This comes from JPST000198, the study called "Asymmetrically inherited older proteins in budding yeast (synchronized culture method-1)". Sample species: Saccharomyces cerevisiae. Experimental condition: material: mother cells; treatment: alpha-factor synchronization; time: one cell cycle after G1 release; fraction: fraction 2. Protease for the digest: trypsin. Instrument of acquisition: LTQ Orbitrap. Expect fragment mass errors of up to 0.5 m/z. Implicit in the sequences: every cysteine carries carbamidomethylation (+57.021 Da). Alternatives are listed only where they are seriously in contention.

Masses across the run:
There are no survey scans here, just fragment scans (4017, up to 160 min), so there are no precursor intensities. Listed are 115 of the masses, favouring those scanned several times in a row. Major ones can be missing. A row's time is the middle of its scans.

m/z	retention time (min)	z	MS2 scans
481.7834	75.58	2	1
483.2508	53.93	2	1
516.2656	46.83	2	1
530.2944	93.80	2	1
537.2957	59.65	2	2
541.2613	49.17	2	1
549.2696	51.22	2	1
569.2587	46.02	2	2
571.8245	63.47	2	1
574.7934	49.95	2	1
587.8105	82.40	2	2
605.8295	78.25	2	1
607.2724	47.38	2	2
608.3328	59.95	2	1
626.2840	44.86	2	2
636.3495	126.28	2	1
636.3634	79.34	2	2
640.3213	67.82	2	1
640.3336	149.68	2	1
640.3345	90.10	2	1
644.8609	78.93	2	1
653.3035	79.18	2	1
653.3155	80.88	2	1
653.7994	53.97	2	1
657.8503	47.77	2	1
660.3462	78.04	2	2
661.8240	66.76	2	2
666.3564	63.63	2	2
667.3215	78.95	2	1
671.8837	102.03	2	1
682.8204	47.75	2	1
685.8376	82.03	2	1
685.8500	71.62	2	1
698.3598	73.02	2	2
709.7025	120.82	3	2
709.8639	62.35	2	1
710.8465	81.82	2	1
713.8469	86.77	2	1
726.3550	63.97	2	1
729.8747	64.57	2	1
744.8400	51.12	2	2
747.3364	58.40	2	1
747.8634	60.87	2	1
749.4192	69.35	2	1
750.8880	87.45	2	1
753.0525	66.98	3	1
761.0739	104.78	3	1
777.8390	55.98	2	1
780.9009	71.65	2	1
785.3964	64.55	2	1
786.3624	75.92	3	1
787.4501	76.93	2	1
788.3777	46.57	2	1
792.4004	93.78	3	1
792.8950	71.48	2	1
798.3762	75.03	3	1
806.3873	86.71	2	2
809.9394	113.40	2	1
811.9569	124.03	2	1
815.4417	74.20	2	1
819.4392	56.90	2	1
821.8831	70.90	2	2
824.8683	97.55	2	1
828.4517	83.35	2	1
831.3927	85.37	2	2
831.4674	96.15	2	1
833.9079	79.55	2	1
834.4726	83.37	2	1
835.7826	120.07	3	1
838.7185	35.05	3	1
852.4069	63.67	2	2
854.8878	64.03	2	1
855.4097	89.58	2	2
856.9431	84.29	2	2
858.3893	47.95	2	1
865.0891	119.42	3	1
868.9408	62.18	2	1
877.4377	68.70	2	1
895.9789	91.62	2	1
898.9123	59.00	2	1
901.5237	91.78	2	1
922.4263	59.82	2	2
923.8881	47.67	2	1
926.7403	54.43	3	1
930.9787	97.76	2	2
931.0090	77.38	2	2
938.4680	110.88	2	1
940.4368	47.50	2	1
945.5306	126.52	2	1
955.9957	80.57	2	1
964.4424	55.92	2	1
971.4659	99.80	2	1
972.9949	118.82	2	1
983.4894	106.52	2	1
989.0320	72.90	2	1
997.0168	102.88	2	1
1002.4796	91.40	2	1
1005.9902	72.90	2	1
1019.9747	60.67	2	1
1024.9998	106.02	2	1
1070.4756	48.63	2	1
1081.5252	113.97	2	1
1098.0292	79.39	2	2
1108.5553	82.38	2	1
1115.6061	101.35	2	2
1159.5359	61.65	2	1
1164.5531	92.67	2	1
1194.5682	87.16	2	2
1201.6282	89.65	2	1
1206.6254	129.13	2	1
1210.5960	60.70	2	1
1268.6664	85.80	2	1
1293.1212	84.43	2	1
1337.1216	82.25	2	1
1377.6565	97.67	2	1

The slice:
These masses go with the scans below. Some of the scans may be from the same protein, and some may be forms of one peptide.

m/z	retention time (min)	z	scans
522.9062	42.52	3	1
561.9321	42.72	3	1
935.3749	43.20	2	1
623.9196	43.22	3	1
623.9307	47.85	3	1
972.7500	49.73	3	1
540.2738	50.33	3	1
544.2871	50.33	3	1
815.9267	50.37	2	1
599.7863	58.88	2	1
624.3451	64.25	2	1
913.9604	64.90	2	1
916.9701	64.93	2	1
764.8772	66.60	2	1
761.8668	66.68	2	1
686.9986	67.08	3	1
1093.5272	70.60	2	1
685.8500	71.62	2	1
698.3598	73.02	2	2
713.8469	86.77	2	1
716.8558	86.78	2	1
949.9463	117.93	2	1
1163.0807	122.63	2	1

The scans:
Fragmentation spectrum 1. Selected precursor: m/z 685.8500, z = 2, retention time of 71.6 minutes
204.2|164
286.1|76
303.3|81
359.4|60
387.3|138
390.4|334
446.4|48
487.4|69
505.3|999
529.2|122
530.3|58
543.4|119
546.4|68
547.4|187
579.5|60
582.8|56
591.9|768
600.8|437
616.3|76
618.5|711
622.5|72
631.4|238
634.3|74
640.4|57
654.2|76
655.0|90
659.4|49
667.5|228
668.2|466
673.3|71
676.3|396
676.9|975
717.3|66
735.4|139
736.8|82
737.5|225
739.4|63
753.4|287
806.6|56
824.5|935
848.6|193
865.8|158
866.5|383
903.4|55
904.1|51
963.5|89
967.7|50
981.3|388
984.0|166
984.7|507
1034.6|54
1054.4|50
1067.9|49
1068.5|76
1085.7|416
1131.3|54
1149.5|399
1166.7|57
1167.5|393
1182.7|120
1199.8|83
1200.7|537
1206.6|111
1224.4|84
Top candidate: GIDTCSLIDSVGK[Label:13C(6)], probability 0.65; alternatively other, probability 0.35
Protein: Probable electron transfer flavoprotein subunit beta (CIR1, P42940), if the peptide is right
Fragment ions: 286.1 = b3+, 359.4 = a4+, 387.3 = b4+, 529.2 = b5-H2O+, 530.3 = b5-H2O+ isotope, 543.4 = y10++, 547.4 = b5+, 600.8 = y11++, 616.3 = b6-H2O+, 634.3 = b6+, 676.9 = parent-H2O++, 737.5 = y7+, 806.6 = y8-H2O+, 824.5 = y8+, 984.7 = y9+, 1034.6 = a10+, 1068.5 = y10-NH3+, 1085.7 = y10+, 1182.7 = y11-H2O+, 1200.7 = y11+

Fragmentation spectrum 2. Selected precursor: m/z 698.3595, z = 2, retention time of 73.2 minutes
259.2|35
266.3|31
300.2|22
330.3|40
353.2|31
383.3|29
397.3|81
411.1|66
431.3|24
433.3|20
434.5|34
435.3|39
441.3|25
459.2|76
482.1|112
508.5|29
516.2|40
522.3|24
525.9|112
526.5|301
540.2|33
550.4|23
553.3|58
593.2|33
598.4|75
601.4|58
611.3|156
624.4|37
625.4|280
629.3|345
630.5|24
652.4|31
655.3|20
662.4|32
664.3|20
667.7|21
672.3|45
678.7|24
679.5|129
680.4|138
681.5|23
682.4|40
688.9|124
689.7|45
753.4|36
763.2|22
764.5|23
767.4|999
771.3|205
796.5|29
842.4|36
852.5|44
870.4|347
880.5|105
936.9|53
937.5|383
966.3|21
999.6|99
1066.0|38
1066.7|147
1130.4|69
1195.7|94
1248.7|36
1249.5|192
Top candidate: AEEEGIAAVEMLK[Label:13C(6)], probability 0.99
Protein: Dihydrolipoyl dehydrogenase, mitochondrial (LPD1, P09624)
Fragment ions: 266.3 = y2+, 330.3 = b3+, 397.3 = y3+, 431.3 = a4+, 459.2 = b4+, 516.2 = b5+, 526.5 = y4+, 598.4 = y11++, 611.3 = b6-H2O+, 625.4 = y5+, 629.3 = b6+, 672.3 = a7+, 679.5 = y6-NH3+, 682.4 = b7-H2O+, 753.4 = b8-H2O+, 767.4 = y7+, 771.3 = b8+, 842.4 = a9+, 852.5 = b9-H2O+, 870.4 = b9+, 880.5 = y8+, 937.5 = y9+, 999.6 = b10+, 1066.7 = y10+, 1130.4 = b11+, 1195.7 = y11+

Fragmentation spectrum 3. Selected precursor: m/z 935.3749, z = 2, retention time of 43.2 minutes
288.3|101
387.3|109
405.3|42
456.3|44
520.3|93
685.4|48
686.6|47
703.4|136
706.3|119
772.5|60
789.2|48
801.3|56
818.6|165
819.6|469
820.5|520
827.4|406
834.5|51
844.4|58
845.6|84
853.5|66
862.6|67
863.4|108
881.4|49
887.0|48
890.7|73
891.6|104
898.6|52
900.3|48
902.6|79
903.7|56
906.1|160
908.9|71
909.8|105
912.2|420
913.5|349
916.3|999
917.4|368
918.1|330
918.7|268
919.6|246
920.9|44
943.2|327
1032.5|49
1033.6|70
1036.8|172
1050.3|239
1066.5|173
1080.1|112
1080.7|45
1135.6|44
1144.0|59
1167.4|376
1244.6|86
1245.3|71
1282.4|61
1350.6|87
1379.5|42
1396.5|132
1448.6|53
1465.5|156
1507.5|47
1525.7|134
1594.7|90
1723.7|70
Top candidate: SEKENDTMDNWDEEK, probability 0.99
Protein: Translation machinery-associated protein 46 (TMA46, Q12000)
Fragment ions: 387.3 = y3-H2O+, 405.3 = y3+, 456.3 = b4-H2O+, 520.3 = y4+, 685.4 = b6-H2O+, 703.4 = b6+, 706.3 = y5+, 818.6 = y13-H2O++, 820.5 = y6+, 827.4 = y13++, 1032.5 = b9-H2O+, 1033.6 = b9-NH3+, 1050.3 = b9+, 1066.5 = y8+, 1167.4 = y9+, 1282.4 = y10+, 1350.6 = b11+, 1379.5 = y11-NH3+, 1396.5 = y11+, 1448.6 = b12-NH3+, 1465.5 = b12+, 1507.5 = y12-H2O+, 1525.7 = y12+, 1594.7 = b13+, 1723.7 = b14+

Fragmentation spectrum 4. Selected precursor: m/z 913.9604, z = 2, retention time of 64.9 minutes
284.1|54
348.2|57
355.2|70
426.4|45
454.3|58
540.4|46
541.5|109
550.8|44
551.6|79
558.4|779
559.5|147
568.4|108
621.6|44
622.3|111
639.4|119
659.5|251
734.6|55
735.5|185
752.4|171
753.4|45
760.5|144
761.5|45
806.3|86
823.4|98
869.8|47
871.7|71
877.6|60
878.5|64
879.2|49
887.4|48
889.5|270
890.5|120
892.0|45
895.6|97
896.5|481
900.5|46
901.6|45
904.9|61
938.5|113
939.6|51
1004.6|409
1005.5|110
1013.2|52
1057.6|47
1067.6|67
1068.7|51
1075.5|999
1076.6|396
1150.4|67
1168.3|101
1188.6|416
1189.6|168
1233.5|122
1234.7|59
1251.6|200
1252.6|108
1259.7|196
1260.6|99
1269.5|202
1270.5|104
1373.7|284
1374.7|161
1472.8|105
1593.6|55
Top candidate: APADVNAIADETTPLNSK, probability 0.99
Protein: Iron transporter SMF3 (SMF3, Q12078)
Fragment ions: 348.2 = y3+, 355.2 = b4+, 426.4 = a5+, 454.3 = b5+, 558.4 = y5+, 559.5 = y5+ isotope, 568.4 = b6+, 622.3 = b7-NH3+, 639.4 = b7+, 659.5 = y6+, 735.5 = b8-NH3+, 752.4 = b8+, 753.4 = b8+ isotope, 760.5 = y7+, 761.5 = y7+ isotope, 823.4 = b9+, 878.5 = y17++, 889.5 = y8+, 890.5 = y8+ isotope, 904.9 = parent-H2O++, 938.5 = b10+, 939.6 = b10+ isotope, 1004.6 = y9+, 1005.5 = y9+ isotope, 1057.6 = y10-H2O+, 1067.6 = b11+, 1068.7 = b11+ isotope, 1075.5 = y10+, 1076.6 = y10+ isotope, 1188.6 = y11+, 1189.6 = y11+ isotope, 1251.6 = b13-H2O+, 1252.6 = b13-H2O+ isotope, 1259.7 = y12+, 1260.6 = y12+ isotope, 1373.7 = y13+, 1374.7 = y13+ isotope, 1472.8 = y14+

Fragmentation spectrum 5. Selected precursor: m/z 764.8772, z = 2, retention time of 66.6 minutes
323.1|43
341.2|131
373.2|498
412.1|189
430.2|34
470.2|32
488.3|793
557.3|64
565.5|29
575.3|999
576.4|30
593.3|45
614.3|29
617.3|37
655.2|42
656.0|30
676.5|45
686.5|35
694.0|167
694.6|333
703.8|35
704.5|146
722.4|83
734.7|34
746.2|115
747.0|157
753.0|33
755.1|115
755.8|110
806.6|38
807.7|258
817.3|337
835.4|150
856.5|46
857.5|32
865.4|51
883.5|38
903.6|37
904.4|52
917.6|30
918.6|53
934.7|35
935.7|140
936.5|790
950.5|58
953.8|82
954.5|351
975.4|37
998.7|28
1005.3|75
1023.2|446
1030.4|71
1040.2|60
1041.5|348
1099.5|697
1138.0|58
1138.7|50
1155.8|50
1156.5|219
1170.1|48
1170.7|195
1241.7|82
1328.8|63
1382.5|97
Top candidate: EASAAYEILSDPEK[Label:13C(6)], probability 0.99
Protein: Mitochondrial protein import protein MAS5 (YDJ1, P25491)
Fragment ions: 341.2 = b4-H2O+, 412.1 = b5-H2O+, 430.2 = b5+, 575.3 = b6-H2O+, 576.4 = b6-H2O+ isotope, 593.3 = b6+, 676.5 = y6-H2O+, 694.6 = y6+, 704.5 = b7-H2O+, 722.4 = b7+, 755.8 = parent-H2O++, 807.7 = y7+, 817.3 = b8-H2O+, 835.4 = b8+, 918.6 = y8-H2O+, 936.5 = y8+, 1099.5 = y9+, 1170.7 = y10+, 1241.7 = y11+, 1328.8 = y12+

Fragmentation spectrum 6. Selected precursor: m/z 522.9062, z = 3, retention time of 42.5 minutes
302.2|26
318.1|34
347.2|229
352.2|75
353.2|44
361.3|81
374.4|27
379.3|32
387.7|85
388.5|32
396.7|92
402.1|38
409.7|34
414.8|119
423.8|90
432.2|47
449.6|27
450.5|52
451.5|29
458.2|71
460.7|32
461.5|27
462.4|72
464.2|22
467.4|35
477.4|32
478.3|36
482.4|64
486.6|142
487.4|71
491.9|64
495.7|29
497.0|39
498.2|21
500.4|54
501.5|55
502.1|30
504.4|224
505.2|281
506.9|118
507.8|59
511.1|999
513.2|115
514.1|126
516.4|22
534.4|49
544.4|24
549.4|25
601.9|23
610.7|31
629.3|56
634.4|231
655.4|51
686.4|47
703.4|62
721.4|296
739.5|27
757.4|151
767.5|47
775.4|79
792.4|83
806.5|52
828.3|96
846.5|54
Top candidate: EKIEFGAASDGDGDR, probability 0.99
Protein: Phosphoglucomutase 2 (PGM2, P37012)
Fragment ions: 347.2 = y3+, 361.3 = y7++, 396.7 = y8++, 462.4 = y4+, 482.4 = b4-H2O+, 500.4 = b4+, 634.4 = y6+, 655.4 = y13++, 686.4 = b6-H2O+, 721.4 = y7+, 792.4 = y8+, 846.5 = b8+

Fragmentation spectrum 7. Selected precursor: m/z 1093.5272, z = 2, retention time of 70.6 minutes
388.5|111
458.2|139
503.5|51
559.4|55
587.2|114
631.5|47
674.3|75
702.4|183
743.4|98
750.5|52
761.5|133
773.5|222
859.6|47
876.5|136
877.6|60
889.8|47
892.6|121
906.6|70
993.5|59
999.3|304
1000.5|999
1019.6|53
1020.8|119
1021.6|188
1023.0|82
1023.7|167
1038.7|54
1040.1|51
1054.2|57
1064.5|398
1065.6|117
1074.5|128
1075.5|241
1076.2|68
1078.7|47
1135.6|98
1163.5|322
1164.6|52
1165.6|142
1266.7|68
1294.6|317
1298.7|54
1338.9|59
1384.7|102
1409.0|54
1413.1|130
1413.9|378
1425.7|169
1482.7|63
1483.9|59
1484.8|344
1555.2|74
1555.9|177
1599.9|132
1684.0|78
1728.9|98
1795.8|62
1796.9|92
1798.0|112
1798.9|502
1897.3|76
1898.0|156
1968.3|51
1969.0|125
Top candidate: LFENEKMFFKVFNM[Oxidation]MSK, probability 0.50; alternatively LFENEKMFFKVFNMM[Oxidation]SK, probability 0.40
Positional isomers that this scan does not fully resolve.
Protein: Target of rapamycin complex 2 subunit TSC11 (TSC11, P40061)
Fragment ions, assuming the first: 743.4 = b6-H2O+, 761.5 = b6+, 773.5 = y6+, 892.6 = b7+, 1000.5 = y8+, 1020.8 = b16++, 1021.6 = b8-H2O+, 1294.6 = y10+, 1413.9 = b11+, 1425.7 = y11+, 1796.9 = y14+, 1798.0 = y14+ isotope

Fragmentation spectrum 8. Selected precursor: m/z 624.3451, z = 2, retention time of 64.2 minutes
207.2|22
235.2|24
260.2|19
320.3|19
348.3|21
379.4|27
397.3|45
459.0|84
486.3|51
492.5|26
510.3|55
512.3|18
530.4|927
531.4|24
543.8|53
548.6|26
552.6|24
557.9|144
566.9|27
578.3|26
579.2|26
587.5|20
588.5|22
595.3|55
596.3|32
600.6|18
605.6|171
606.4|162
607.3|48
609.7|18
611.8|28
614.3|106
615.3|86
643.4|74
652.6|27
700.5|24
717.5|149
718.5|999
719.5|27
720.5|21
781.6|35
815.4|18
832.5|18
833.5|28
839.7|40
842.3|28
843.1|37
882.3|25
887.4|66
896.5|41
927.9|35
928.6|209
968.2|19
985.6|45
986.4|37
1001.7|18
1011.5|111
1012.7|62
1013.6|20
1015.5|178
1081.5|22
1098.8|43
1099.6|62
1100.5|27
Top candidate: ILK[Label:13C(6)]DEIPIGED, probability 0.99
Protein: Trafficking protein particle complex subunit BET3 (BET3, P36149)
Fragment ions: 512.3 = y5-H2O+, 530.4 = y5+, 531.4 = y5+ isotope, 557.9 = b10++, 643.4 = y6+, 700.5 = b6-H2O+, 718.5 = b6+, 719.5 = b6+ isotope, 887.4 = y8+, 928.6 = b8+, 985.6 = b9+

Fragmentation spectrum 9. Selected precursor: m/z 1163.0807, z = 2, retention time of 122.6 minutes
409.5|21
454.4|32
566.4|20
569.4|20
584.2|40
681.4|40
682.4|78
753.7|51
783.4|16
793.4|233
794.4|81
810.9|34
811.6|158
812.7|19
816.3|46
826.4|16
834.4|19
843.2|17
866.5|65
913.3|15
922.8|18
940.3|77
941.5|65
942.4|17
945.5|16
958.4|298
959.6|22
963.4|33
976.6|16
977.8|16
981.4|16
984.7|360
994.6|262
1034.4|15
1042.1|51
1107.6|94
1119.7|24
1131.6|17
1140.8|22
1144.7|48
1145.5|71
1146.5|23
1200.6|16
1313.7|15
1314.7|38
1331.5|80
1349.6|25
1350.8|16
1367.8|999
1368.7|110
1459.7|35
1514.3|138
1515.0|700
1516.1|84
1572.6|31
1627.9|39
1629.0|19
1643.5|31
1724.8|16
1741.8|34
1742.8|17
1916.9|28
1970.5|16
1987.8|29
Top candidate: ELDPENIFPYIQLACLAYR, probability 0.99
Protein: Mitochondrial import receptor subunit TOM70 (TOM70, P07213)
Fragment ions: 409.5 = y3+, 566.4 = b5-H2O+, 584.2 = b5+, 681.4 = b6-NH3+, 682.4 = y5+, 793.4 = b7-H2O+, 811.6 = b7+, 812.7 = b7+ isotope, 866.5 = y7+, 940.3 = b8-H2O+, 941.5 = b8-NH3+, 942.4 = b8-NH3+ isotope, 958.4 = b8+, 959.6 = b8+ isotope, 984.7 = y16++, 994.6 = y8+, 1042.1 = y17++, 1107.6 = y9+, 1313.7 = b11-H2O+, 1314.7 = b11-NH3+, 1331.5 = b11+, 1367.8 = y11+, 1368.7 = y11+ isotope, 1459.7 = b12+, 1515.0 = y12+, 1516.1 = y12+ isotope, 1572.6 = b13+, 1627.9 = y13+, 1629.0 = y13+ isotope, 1741.8 = y14+, 1742.8 = y14+ isotope, 1916.9 = b16+, 1987.8 = b17+

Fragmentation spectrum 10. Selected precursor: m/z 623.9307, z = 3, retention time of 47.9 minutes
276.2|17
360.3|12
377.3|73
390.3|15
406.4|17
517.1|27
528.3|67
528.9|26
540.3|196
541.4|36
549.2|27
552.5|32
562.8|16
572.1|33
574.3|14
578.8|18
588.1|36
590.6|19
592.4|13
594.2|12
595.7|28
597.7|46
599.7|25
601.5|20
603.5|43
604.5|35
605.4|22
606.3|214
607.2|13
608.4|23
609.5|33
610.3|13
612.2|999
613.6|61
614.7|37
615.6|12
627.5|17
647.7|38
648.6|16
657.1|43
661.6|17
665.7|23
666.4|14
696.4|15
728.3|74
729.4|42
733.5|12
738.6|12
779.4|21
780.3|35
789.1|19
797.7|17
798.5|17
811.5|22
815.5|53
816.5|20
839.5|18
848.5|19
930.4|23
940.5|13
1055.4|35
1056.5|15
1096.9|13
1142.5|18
Top candidate: FKEGSFDEDSTSYSDR, probability 0.99
Protein: Transcriptional regulatory protein RXT3 (RXT3, Q07458)
Fragment ions: 528.3 = b9++, 540.3 = y4+, 541.4 = y4+ isotope, 549.2 = b5+, 728.3 = y6+, 729.4 = y6+ isotope, 811.5 = b7+, 815.5 = y7+, 816.5 = y7+ isotope, 930.4 = y8+, 940.5 = b8+, 1055.4 = b9+, 1056.5 = b9+ isotope, 1142.5 = b10+

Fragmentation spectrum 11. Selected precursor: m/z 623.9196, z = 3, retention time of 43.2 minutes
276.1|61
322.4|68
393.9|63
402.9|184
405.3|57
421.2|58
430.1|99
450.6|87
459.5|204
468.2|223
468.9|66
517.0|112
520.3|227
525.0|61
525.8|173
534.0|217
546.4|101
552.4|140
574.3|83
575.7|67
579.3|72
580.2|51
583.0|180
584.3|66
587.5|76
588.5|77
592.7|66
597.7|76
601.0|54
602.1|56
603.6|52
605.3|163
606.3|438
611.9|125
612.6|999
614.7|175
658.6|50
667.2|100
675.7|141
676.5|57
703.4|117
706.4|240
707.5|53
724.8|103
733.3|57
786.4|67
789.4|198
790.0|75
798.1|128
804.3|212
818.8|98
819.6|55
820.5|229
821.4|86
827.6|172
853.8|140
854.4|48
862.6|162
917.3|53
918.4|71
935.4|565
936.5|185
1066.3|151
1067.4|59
Same neutral mass as scan 3, in a different charge state and at about the same time. The peaks in common include scan 3's b6+, y3+, y4+, y5+, y6+, y8+ and y13++.
Top candidate: SEKENDTMDNWDEEK, probability 0.99
Protein: Translation machinery-associated protein 46 (TMA46, Q12000)
Fragment ions: 276.1 = y2+, 402.9 = b7++, 405.3 = y3+, 468.2 = y7++ or b8++, 520.3 = y4+, 525.8 = b9++, 534.0 = y8++, 583.0 = b10++, 584.3 = y9++, 588.5 = b5+, 675.7 = b11++, 703.4 = b6+, 706.4 = y5+, 707.5 = y5+ isotope, 733.3 = b12++, 786.4 = b7-H2O+, 798.1 = b13++, 804.3 = b7+, 820.5 = y6+, 821.4 = y6+ isotope, 827.6 = y13++, 862.6 = b14++, 935.4 = y7+ or b8+, 1066.3 = y8+, 1067.4 = y8+ isotope

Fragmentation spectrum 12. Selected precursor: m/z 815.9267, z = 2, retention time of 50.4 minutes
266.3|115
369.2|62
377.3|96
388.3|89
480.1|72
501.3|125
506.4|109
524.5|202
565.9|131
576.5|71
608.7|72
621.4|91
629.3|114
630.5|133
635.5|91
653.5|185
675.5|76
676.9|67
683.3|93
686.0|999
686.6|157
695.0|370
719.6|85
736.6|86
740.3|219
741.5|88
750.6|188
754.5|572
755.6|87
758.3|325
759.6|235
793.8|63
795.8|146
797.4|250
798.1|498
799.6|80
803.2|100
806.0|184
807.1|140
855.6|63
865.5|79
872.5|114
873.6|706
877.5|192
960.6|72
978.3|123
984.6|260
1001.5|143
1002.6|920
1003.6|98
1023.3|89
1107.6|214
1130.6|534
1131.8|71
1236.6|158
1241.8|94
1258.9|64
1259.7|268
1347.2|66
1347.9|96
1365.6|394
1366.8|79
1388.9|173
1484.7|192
Top candidate: IEEEK[Label:13C(6)]ELTEEELK[Label:13C(6)], probability 0.98
Protein: Ubiquitin carboxyl-terminal hydrolase RPN11 (RPN11, P43588)
Fragment ions: 266.3 = y2+, 377.3 = y3-H2O+, 501.3 = b4+, 506.4 = y4-H2O+, 524.5 = y4+, 565.9 = y9++, 630.5 = y10++, 635.5 = b5+, 653.5 = y5+, 686.0 = y11-H2O++, 695.0 = y11++, 750.6 = y12-H2O++, 754.5 = y6+, 755.6 = y6+ isotope, 877.5 = b7+, 960.6 = b8-H2O+, 1107.6 = b9+, 1130.6 = y9+, 1131.8 = y9+ isotope, 1236.6 = b10+, 1241.8 = y10-H2O+, 1259.7 = y10+, 1365.6 = b11+, 1366.8 = b11+ isotope, 1388.9 = y11+

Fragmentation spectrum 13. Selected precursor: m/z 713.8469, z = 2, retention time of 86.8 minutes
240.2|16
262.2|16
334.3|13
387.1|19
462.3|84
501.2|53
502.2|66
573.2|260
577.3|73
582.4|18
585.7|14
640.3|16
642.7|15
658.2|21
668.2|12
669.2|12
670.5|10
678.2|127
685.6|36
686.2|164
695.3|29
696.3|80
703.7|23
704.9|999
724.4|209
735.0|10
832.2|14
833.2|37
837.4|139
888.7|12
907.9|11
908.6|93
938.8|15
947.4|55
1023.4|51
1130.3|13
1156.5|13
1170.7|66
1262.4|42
Top candidate: QQFDAIFDSLDK, probability 0.99
Protein: EH domain-containing and endocytosis protein 1 (EDE1, P34216)
Fragment ions: 262.2 = y2+, 462.3 = y4+, 501.2 = b4-H2O+, 502.2 = b4-NH3+, 573.2 = b5-NH3+, 577.3 = y5+, 704.9 = parent-H2O++, 724.4 = y6+, 837.4 = y7+, 908.6 = y8+, 947.4 = b8-H2O+, 1023.4 = y9+, 1170.7 = y10+

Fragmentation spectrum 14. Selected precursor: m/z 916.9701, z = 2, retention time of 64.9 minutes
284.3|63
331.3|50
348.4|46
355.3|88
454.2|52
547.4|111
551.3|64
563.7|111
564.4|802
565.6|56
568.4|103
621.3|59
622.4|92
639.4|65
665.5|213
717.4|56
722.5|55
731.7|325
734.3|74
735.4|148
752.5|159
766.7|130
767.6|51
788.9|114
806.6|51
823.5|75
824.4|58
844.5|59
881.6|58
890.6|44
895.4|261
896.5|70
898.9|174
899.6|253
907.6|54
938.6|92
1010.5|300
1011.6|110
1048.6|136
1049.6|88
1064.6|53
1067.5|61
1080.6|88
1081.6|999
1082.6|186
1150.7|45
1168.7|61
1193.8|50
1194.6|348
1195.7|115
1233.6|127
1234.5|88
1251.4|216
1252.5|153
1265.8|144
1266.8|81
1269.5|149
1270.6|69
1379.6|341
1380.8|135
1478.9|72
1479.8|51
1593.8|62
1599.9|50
Compared with scan 4, this peptide measures about 6.02 Da heavier. The peaks in common include that scan's b4+, b5+, b6+, b7+, b8+, b9+, b10+ and b11+. Shifted by that mass: scan 4's y5+ to 564.4, y6+ to 665.5, y7+ to 766.7, y8+ to 895.4, y9+ to 1010.5.
Top candidate: APADVNAIADETTPLNSK[Label:13C(6)], probability 0.99
Protein: Iron transporter SMF3 (SMF3, Q12078)
Fragment ions: 355.3 = b4+, 454.2 = b5+, 547.4 = y5-NH3+, 551.3 = b6-NH3+, 564.4 = y5+, 565.6 = y5+ isotope, 568.4 = b6+, 621.3 = b7-H2O+, 622.4 = b7-NH3+, 639.4 = b7+, 665.5 = y6+, 734.3 = b8-H2O+, 735.4 = b8-NH3+, 752.5 = b8+, 766.7 = y7+, 767.6 = y7+ isotope, 806.6 = b9-NH3+, 823.5 = b9+, 881.6 = y17++, 895.4 = y8+, 896.5 = y8+ isotope, 938.6 = b10+, 1010.5 = y9+, 1011.6 = y9+ isotope, 1064.6 = y10-NH3+, 1067.5 = b11+, 1081.6 = y10+, 1082.6 = y10+ isotope, 1150.7 = b12-H2O+, 1168.7 = b12+, 1194.6 = y11+, 1195.7 = y11+ isotope, 1265.8 = y12+, 1266.8 = y12+ isotope, 1269.5 = b13+, 1270.6 = b13+ isotope, 1379.6 = y13+, 1478.9 = y14+

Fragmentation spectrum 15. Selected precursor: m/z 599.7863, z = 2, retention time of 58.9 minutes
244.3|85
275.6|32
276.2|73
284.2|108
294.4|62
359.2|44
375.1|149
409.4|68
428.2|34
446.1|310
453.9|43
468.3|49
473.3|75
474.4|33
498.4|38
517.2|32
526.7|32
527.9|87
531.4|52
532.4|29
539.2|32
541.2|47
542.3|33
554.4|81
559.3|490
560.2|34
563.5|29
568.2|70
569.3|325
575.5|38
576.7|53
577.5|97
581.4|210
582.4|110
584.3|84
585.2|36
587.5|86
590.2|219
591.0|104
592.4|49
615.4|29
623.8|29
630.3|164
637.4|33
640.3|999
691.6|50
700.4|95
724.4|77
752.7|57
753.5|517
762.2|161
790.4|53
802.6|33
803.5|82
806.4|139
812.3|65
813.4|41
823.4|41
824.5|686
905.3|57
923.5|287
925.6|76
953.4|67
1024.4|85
Top candidate: DCVAIACDLR[Label:13C(6)], probability 0.99
Protein: Proteasome subunit beta type-3 (PUP3, P25451)
Fragment ions: 375.1 = b3+, 409.4 = y3+, 428.2 = b4-H2O+, 446.1 = b4+, 541.2 = b5-H2O+, 559.3 = b5+, 560.2 = b5+ isotope, 569.3 = y4+, 630.3 = b6+, 640.3 = y5+, 753.5 = y6+, 790.4 = b7+, 806.4 = y7-H2O+, 824.5 = y7+, 905.3 = b8+, 923.5 = y8+

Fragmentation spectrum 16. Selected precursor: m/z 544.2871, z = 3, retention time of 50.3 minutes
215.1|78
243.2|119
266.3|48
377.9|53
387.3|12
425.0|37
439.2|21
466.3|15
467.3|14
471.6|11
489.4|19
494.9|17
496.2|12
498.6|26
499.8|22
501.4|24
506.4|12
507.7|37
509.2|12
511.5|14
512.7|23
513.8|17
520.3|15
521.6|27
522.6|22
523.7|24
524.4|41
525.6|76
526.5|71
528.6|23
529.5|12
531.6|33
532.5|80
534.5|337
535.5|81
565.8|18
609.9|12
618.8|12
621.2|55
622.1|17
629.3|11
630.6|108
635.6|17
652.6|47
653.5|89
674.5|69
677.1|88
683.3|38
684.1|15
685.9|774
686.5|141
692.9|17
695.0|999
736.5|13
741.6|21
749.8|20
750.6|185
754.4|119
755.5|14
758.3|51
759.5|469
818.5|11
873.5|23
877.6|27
The same neutral mass as scan 12, at another charge and at about the same time. Recurring here: that scan's b4+, b7+, y2+, y4+, y5+, y6+, y10++ and y11++.
Top candidate: IEEEK[Label:13C(6)]ELTEEELK[Label:13C(6)], probability 0.99
Protein: Ubiquitin carboxyl-terminal hydrolase RPN11 (RPN11, P43588)
Fragment ions: 215.1 = a2+, 243.2 = b2+, 266.3 = y2+, 439.2 = b7++, 501.4 = b4+, 524.4 = y4+, 630.6 = y10++, 653.5 = y5+, 683.3 = b11++, 685.9 = y11-H2O++, 695.0 = y11++, 750.6 = y12-H2O++, 754.4 = y6+, 755.5 = y6+ isotope, 759.5 = y12++, 877.6 = b7+

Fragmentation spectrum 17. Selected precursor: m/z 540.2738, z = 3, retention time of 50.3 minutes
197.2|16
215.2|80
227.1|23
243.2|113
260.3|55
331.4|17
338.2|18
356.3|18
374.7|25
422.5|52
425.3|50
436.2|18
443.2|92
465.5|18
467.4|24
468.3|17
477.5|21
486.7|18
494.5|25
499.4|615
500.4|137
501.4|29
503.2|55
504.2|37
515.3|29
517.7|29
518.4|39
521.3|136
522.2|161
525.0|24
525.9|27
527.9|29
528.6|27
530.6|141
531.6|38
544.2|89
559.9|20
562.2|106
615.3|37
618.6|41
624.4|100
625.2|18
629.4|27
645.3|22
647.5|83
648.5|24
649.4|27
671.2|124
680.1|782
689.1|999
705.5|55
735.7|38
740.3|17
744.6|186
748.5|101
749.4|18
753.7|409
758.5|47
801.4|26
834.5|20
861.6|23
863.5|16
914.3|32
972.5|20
Compared with scan 12, the neutral mass is about 12.04 Da lighter. Moved by the same mass, divided by the ion's charge: that scan's y9++ to 559.9, y10++ to 624.4, y11++ to 689.1.
Top candidate: IEEEKELTEEELK, probability 0.99
Protein: Ubiquitin carboxyl-terminal hydrolase RPN11 (RPN11, P43588)
Fragment ions: 215.2 = a2+, 243.2 = b2+, 260.3 = y2+, 374.7 = y6++, 518.4 = y4+, 559.9 = y9++, 624.4 = y10++, 647.5 = y5+, 648.5 = y5+ isotope, 680.1 = y11-H2O++ or b11++, 689.1 = y11++, 744.6 = y12-H2O++, 748.5 = y6+, 749.4 = y6+ isotope, 753.7 = y12++, 758.5 = b6+, 861.6 = y7+

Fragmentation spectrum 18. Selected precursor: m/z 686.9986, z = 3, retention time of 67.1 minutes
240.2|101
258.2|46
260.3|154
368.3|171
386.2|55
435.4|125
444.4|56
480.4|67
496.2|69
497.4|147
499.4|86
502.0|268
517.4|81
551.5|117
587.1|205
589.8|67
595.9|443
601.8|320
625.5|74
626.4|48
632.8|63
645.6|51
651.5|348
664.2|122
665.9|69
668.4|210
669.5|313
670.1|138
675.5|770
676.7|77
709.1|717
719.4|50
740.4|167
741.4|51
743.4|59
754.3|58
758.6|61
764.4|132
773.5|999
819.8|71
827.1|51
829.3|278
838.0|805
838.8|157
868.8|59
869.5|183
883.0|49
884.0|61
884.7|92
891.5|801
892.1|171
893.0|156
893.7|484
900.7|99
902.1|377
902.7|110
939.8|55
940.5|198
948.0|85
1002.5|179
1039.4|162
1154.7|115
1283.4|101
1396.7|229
Top candidate: QQQEEDEAVDEIKQEIK, probability 0.99
Protein: Protein transport protein SEC9 (SEC9, P40357)
Fragment ions: 240.2 = b2-NH3+, 260.3 = y2+, 368.3 = y9+++ or b3-NH3+, 496.2 = b4-H2O+, 499.4 = y4-H2O+, 502.0 = y8++, 517.4 = y4+, 551.5 = y9++, 587.1 = y10++ or b10++, 601.8 = y15+++, 645.6 = y5+, 651.5 = y11++ or b11++, 709.1 = y12++, 740.4 = b6-H2O+ or y6-H2O+, 758.6 = y6+, 764.4 = y13-H2O++, 773.5 = y13++, 827.1 = b14-H2O++, 838.0 = y14++, 869.5 = y7-H2O+, 891.5 = b15-H2O++, 900.7 = b15++, 902.1 = y15++, 948.0 = b16-H2O++, 1002.5 = y8+, 1039.4 = b9-H2O+

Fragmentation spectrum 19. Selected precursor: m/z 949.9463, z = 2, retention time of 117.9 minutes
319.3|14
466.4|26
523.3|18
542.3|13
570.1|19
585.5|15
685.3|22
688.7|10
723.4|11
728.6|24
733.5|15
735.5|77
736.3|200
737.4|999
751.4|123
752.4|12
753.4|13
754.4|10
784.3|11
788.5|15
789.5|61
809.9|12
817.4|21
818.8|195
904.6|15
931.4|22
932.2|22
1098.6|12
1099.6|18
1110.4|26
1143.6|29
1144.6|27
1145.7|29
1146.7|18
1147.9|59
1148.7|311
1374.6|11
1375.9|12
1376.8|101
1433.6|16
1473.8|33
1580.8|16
Top candidate: FDYPPMPFDGFLFGSR[Label:13C(6)], probability 0.90
Protein: Fatty acid synthase subunit beta (FAS1, P07149)
Fragment ions: 728.6 = y13-H2O++, 737.4 = y13++, 751.4 = b6+, 752.4 = b6+ isotope, 789.5 = y7+, 818.8 = y14++, 1110.4 = b9+, 1148.7 = y10+, 1376.8 = y12+, 1473.8 = y13+

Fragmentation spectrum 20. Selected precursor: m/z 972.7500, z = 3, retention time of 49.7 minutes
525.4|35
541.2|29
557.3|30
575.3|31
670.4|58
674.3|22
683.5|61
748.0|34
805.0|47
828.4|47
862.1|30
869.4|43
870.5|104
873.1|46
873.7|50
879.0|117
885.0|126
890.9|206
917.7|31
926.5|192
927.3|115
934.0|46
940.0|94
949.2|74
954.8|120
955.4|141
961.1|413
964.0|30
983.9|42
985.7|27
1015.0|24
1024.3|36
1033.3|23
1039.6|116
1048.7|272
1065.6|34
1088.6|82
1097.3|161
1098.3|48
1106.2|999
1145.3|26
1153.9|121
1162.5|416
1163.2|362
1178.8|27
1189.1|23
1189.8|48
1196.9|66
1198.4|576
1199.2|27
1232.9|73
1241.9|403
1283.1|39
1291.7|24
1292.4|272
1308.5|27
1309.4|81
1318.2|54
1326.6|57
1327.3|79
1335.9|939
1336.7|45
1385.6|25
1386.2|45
Top candidate: VFSTSAIDEDNENEHQDDTEDQIHK, probability 0.99
Protein: Sterol esterase TGL1 (TGL1, P34163)
Fragment ions: 525.4 = y4+, 575.3 = b6-H2O+, 748.0 = y12++, 805.0 = y13++, 869.4 = y14++, 870.5 = y7+, 890.9 = y23+++, 926.5 = y15++, 940.0 = y24+++, 983.9 = y16++, 1039.6 = y17-H2O++, 1048.7 = y17++, 1097.3 = y18-H2O++ or y18-NH3++, 1106.2 = y18++, 1153.9 = y19-H2O++ or y19-NH3++, 1162.5 = y19++, 1198.4 = y20++, 1241.9 = y21++, 1292.4 = y22++, 1308.5 = b12+, 1335.9 = y23++, 1385.6 = b24++

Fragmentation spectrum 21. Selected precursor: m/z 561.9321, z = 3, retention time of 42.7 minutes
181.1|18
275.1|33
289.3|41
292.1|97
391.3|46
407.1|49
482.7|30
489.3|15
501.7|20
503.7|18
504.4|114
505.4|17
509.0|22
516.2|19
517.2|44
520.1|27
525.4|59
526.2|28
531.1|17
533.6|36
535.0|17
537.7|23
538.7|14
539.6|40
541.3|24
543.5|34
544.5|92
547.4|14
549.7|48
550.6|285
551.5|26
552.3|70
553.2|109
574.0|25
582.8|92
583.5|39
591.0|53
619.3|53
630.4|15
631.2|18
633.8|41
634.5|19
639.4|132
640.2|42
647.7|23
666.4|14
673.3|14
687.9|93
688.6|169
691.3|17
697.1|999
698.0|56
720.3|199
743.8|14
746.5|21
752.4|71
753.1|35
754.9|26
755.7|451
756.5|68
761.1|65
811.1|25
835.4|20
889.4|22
Top candidate: YQDLSNKDTDLTDR, probability 0.99
Protein: EH domain-containing and endocytosis protein 1 (EDE1, P34216)
Fragment ions: 275.1 = b2-NH3+, 292.1 = b2+, 391.3 = y3+, 407.1 = b3+, 504.4 = y4+, 505.4 = y4+ isotope, 520.1 = b4+, 582.8 = y10++, 591.0 = b10++, 619.3 = y5+, 639.4 = y11++, 687.9 = y12-H2O++, 697.1 = y12++, 720.3 = y6+, 755.7 = b13++, 761.1 = y13++, 835.4 = y7+

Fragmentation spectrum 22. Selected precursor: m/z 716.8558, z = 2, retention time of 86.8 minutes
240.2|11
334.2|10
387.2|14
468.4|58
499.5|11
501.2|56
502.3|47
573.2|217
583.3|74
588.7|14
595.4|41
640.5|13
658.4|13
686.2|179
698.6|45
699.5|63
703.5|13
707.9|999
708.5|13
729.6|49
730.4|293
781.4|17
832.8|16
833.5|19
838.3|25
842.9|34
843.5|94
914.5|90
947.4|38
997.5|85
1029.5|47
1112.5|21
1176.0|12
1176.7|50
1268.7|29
Relative to scan 13, the neutral mass is about 6.02 Da heavier. Shifted by that mass: scan 13's y4+ to 468.4, y5+ to 583.3, y6+ to 730.4, y7+ to 843.5, y8+ to 914.5.
Top candidate: QQFDAIFDSLDK[Label:13C(6)], probability 0.99
Protein: EH domain-containing and endocytosis protein 1 (EDE1, P34216)
Fragment ions: 387.2 = b3-NH3+, 468.4 = y4+, 501.2 = b4-H2O+, 573.2 = b5-NH3+, 583.3 = y5+, 707.9 = parent-H2O++, 730.4 = y6+, 843.5 = y7+, 914.5 = y8+, 947.4 = b8-H2O+, 1029.5 = y9+, 1176.7 = y10+

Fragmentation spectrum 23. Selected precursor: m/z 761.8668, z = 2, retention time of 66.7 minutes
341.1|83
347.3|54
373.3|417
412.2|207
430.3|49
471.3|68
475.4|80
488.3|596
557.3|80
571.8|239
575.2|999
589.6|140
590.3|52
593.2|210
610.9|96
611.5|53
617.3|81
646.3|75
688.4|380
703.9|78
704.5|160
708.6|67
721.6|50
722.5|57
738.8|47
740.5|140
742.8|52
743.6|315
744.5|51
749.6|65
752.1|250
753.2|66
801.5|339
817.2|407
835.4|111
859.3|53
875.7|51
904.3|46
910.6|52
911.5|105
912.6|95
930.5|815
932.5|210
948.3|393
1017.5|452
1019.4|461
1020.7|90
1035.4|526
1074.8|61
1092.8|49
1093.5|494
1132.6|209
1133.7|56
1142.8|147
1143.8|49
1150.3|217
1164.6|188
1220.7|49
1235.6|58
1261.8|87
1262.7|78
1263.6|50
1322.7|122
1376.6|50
Compared with scan 5, the neutral mass is about 6.02 Da lighter. The peaks in common include scan 5's b5+, b6+, b7+ and b8+. Shifted by that mass: scan 5's y6+ to 688.4, y7+ to 801.5, y8+ to 930.5, y9+ to 1093.5, y10+ to 1164.6.
Top candidate: EASAAYEILSDPEK, probability 0.99
Protein: Mitochondrial protein import protein MAS5 (YDJ1, P25491)
Fragment ions: 341.1 = b4-H2O+, 373.3 = y3+, 412.2 = b5-H2O+, 430.3 = b5+, 471.3 = y4-NH3+, 488.3 = y4+, 557.3 = y5-H2O+, 575.2 = y5+, 593.2 = b6+, 688.4 = y6+, 722.5 = b7+, 801.5 = y7+, 835.4 = b8+, 930.5 = y8+, 948.3 = b9+, 1017.5 = b10-H2O+, 1035.4 = b10+, 1093.5 = y9+, 1132.6 = b11-H2O+, 1133.7 = b11-H2O+ isotope, 1150.3 = b11+, 1164.6 = y10+, 1235.6 = y11+, 1322.7 = y12+

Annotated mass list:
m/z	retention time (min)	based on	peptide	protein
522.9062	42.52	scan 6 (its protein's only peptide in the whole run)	EKIEFGAASDGDGDR	PGM2 (rests on one peptide)
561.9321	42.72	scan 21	YQDLSNKDTDLTDR	EDE1
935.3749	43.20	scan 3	SEKENDTMDNWDEEK	TMA46
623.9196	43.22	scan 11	SEKENDTMDNWDEEK	TMA46
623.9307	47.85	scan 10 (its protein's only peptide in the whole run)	FKEGSFDEDSTSYSDR	RXT3 (rests on one peptide)
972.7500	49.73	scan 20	VFSTSAIDEDNENEHQDDTEDQIHK	TGL1
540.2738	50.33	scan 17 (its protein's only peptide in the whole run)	IEEEKELTEEELK	RPN11 (rests on one peptide)
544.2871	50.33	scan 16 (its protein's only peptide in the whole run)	IEEEK[Label:13C(6)]ELTEEELK[Label:13C(6)]	RPN11 (rests on one peptide)
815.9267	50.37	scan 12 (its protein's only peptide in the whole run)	IEEEK[Label:13C(6)]ELTEEELK[Label:13C(6)]	RPN11 (rests on one peptide)
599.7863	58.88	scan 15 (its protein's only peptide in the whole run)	DCVAIACDLR[Label:13C(6)]	PUP3 (rests on one peptide)
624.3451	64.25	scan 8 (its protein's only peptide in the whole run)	ILK[Label:13C(6)]DEIPIGED	BET3 (rests on one peptide)
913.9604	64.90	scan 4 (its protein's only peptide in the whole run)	APADVNAIADETTPLNSK	SMF3 (rests on one peptide)
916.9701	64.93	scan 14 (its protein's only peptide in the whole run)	APADVNAIADETTPLNSK[Label:13C(6)]	SMF3 (rests on one peptide)
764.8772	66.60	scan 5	EASAAYEILSDPEK[Label:13C(6)]	YDJ1
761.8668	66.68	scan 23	EASAAYEILSDPEK	YDJ1
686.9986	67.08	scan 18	QQQEEDEAVDEIKQEIK	SEC9
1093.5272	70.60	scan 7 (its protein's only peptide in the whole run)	LFENEKMFFKVFNM[Oxidation]MSK (site uncertain)	TSC11 (rests on one peptide)
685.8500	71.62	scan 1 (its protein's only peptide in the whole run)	GIDTCSLIDSVGK[Label:13C(6)] (uncertain)	CIR1, if the peptide is right (rests on one peptide)
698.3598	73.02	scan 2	AEEEGIAAVEMLK[Label:13C(6)]	LPD1
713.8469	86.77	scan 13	QQFDAIFDSLDK	EDE1
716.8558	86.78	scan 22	QQFDAIFDSLDK[Label:13C(6)]	EDE1
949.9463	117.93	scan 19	FDYPPMPFDGFLFGSR[Label:13C(6)]	FAS1
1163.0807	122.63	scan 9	ELDPENIFPYIQLACLAYR	TOM70

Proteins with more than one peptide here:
- Scans 13, 21 and 22: 2 peptides of EH domain-containing and endocytosis protein 1 (EDE1, P34216). These scans cover residues 279-290 and 802-815 of its 1381 residues.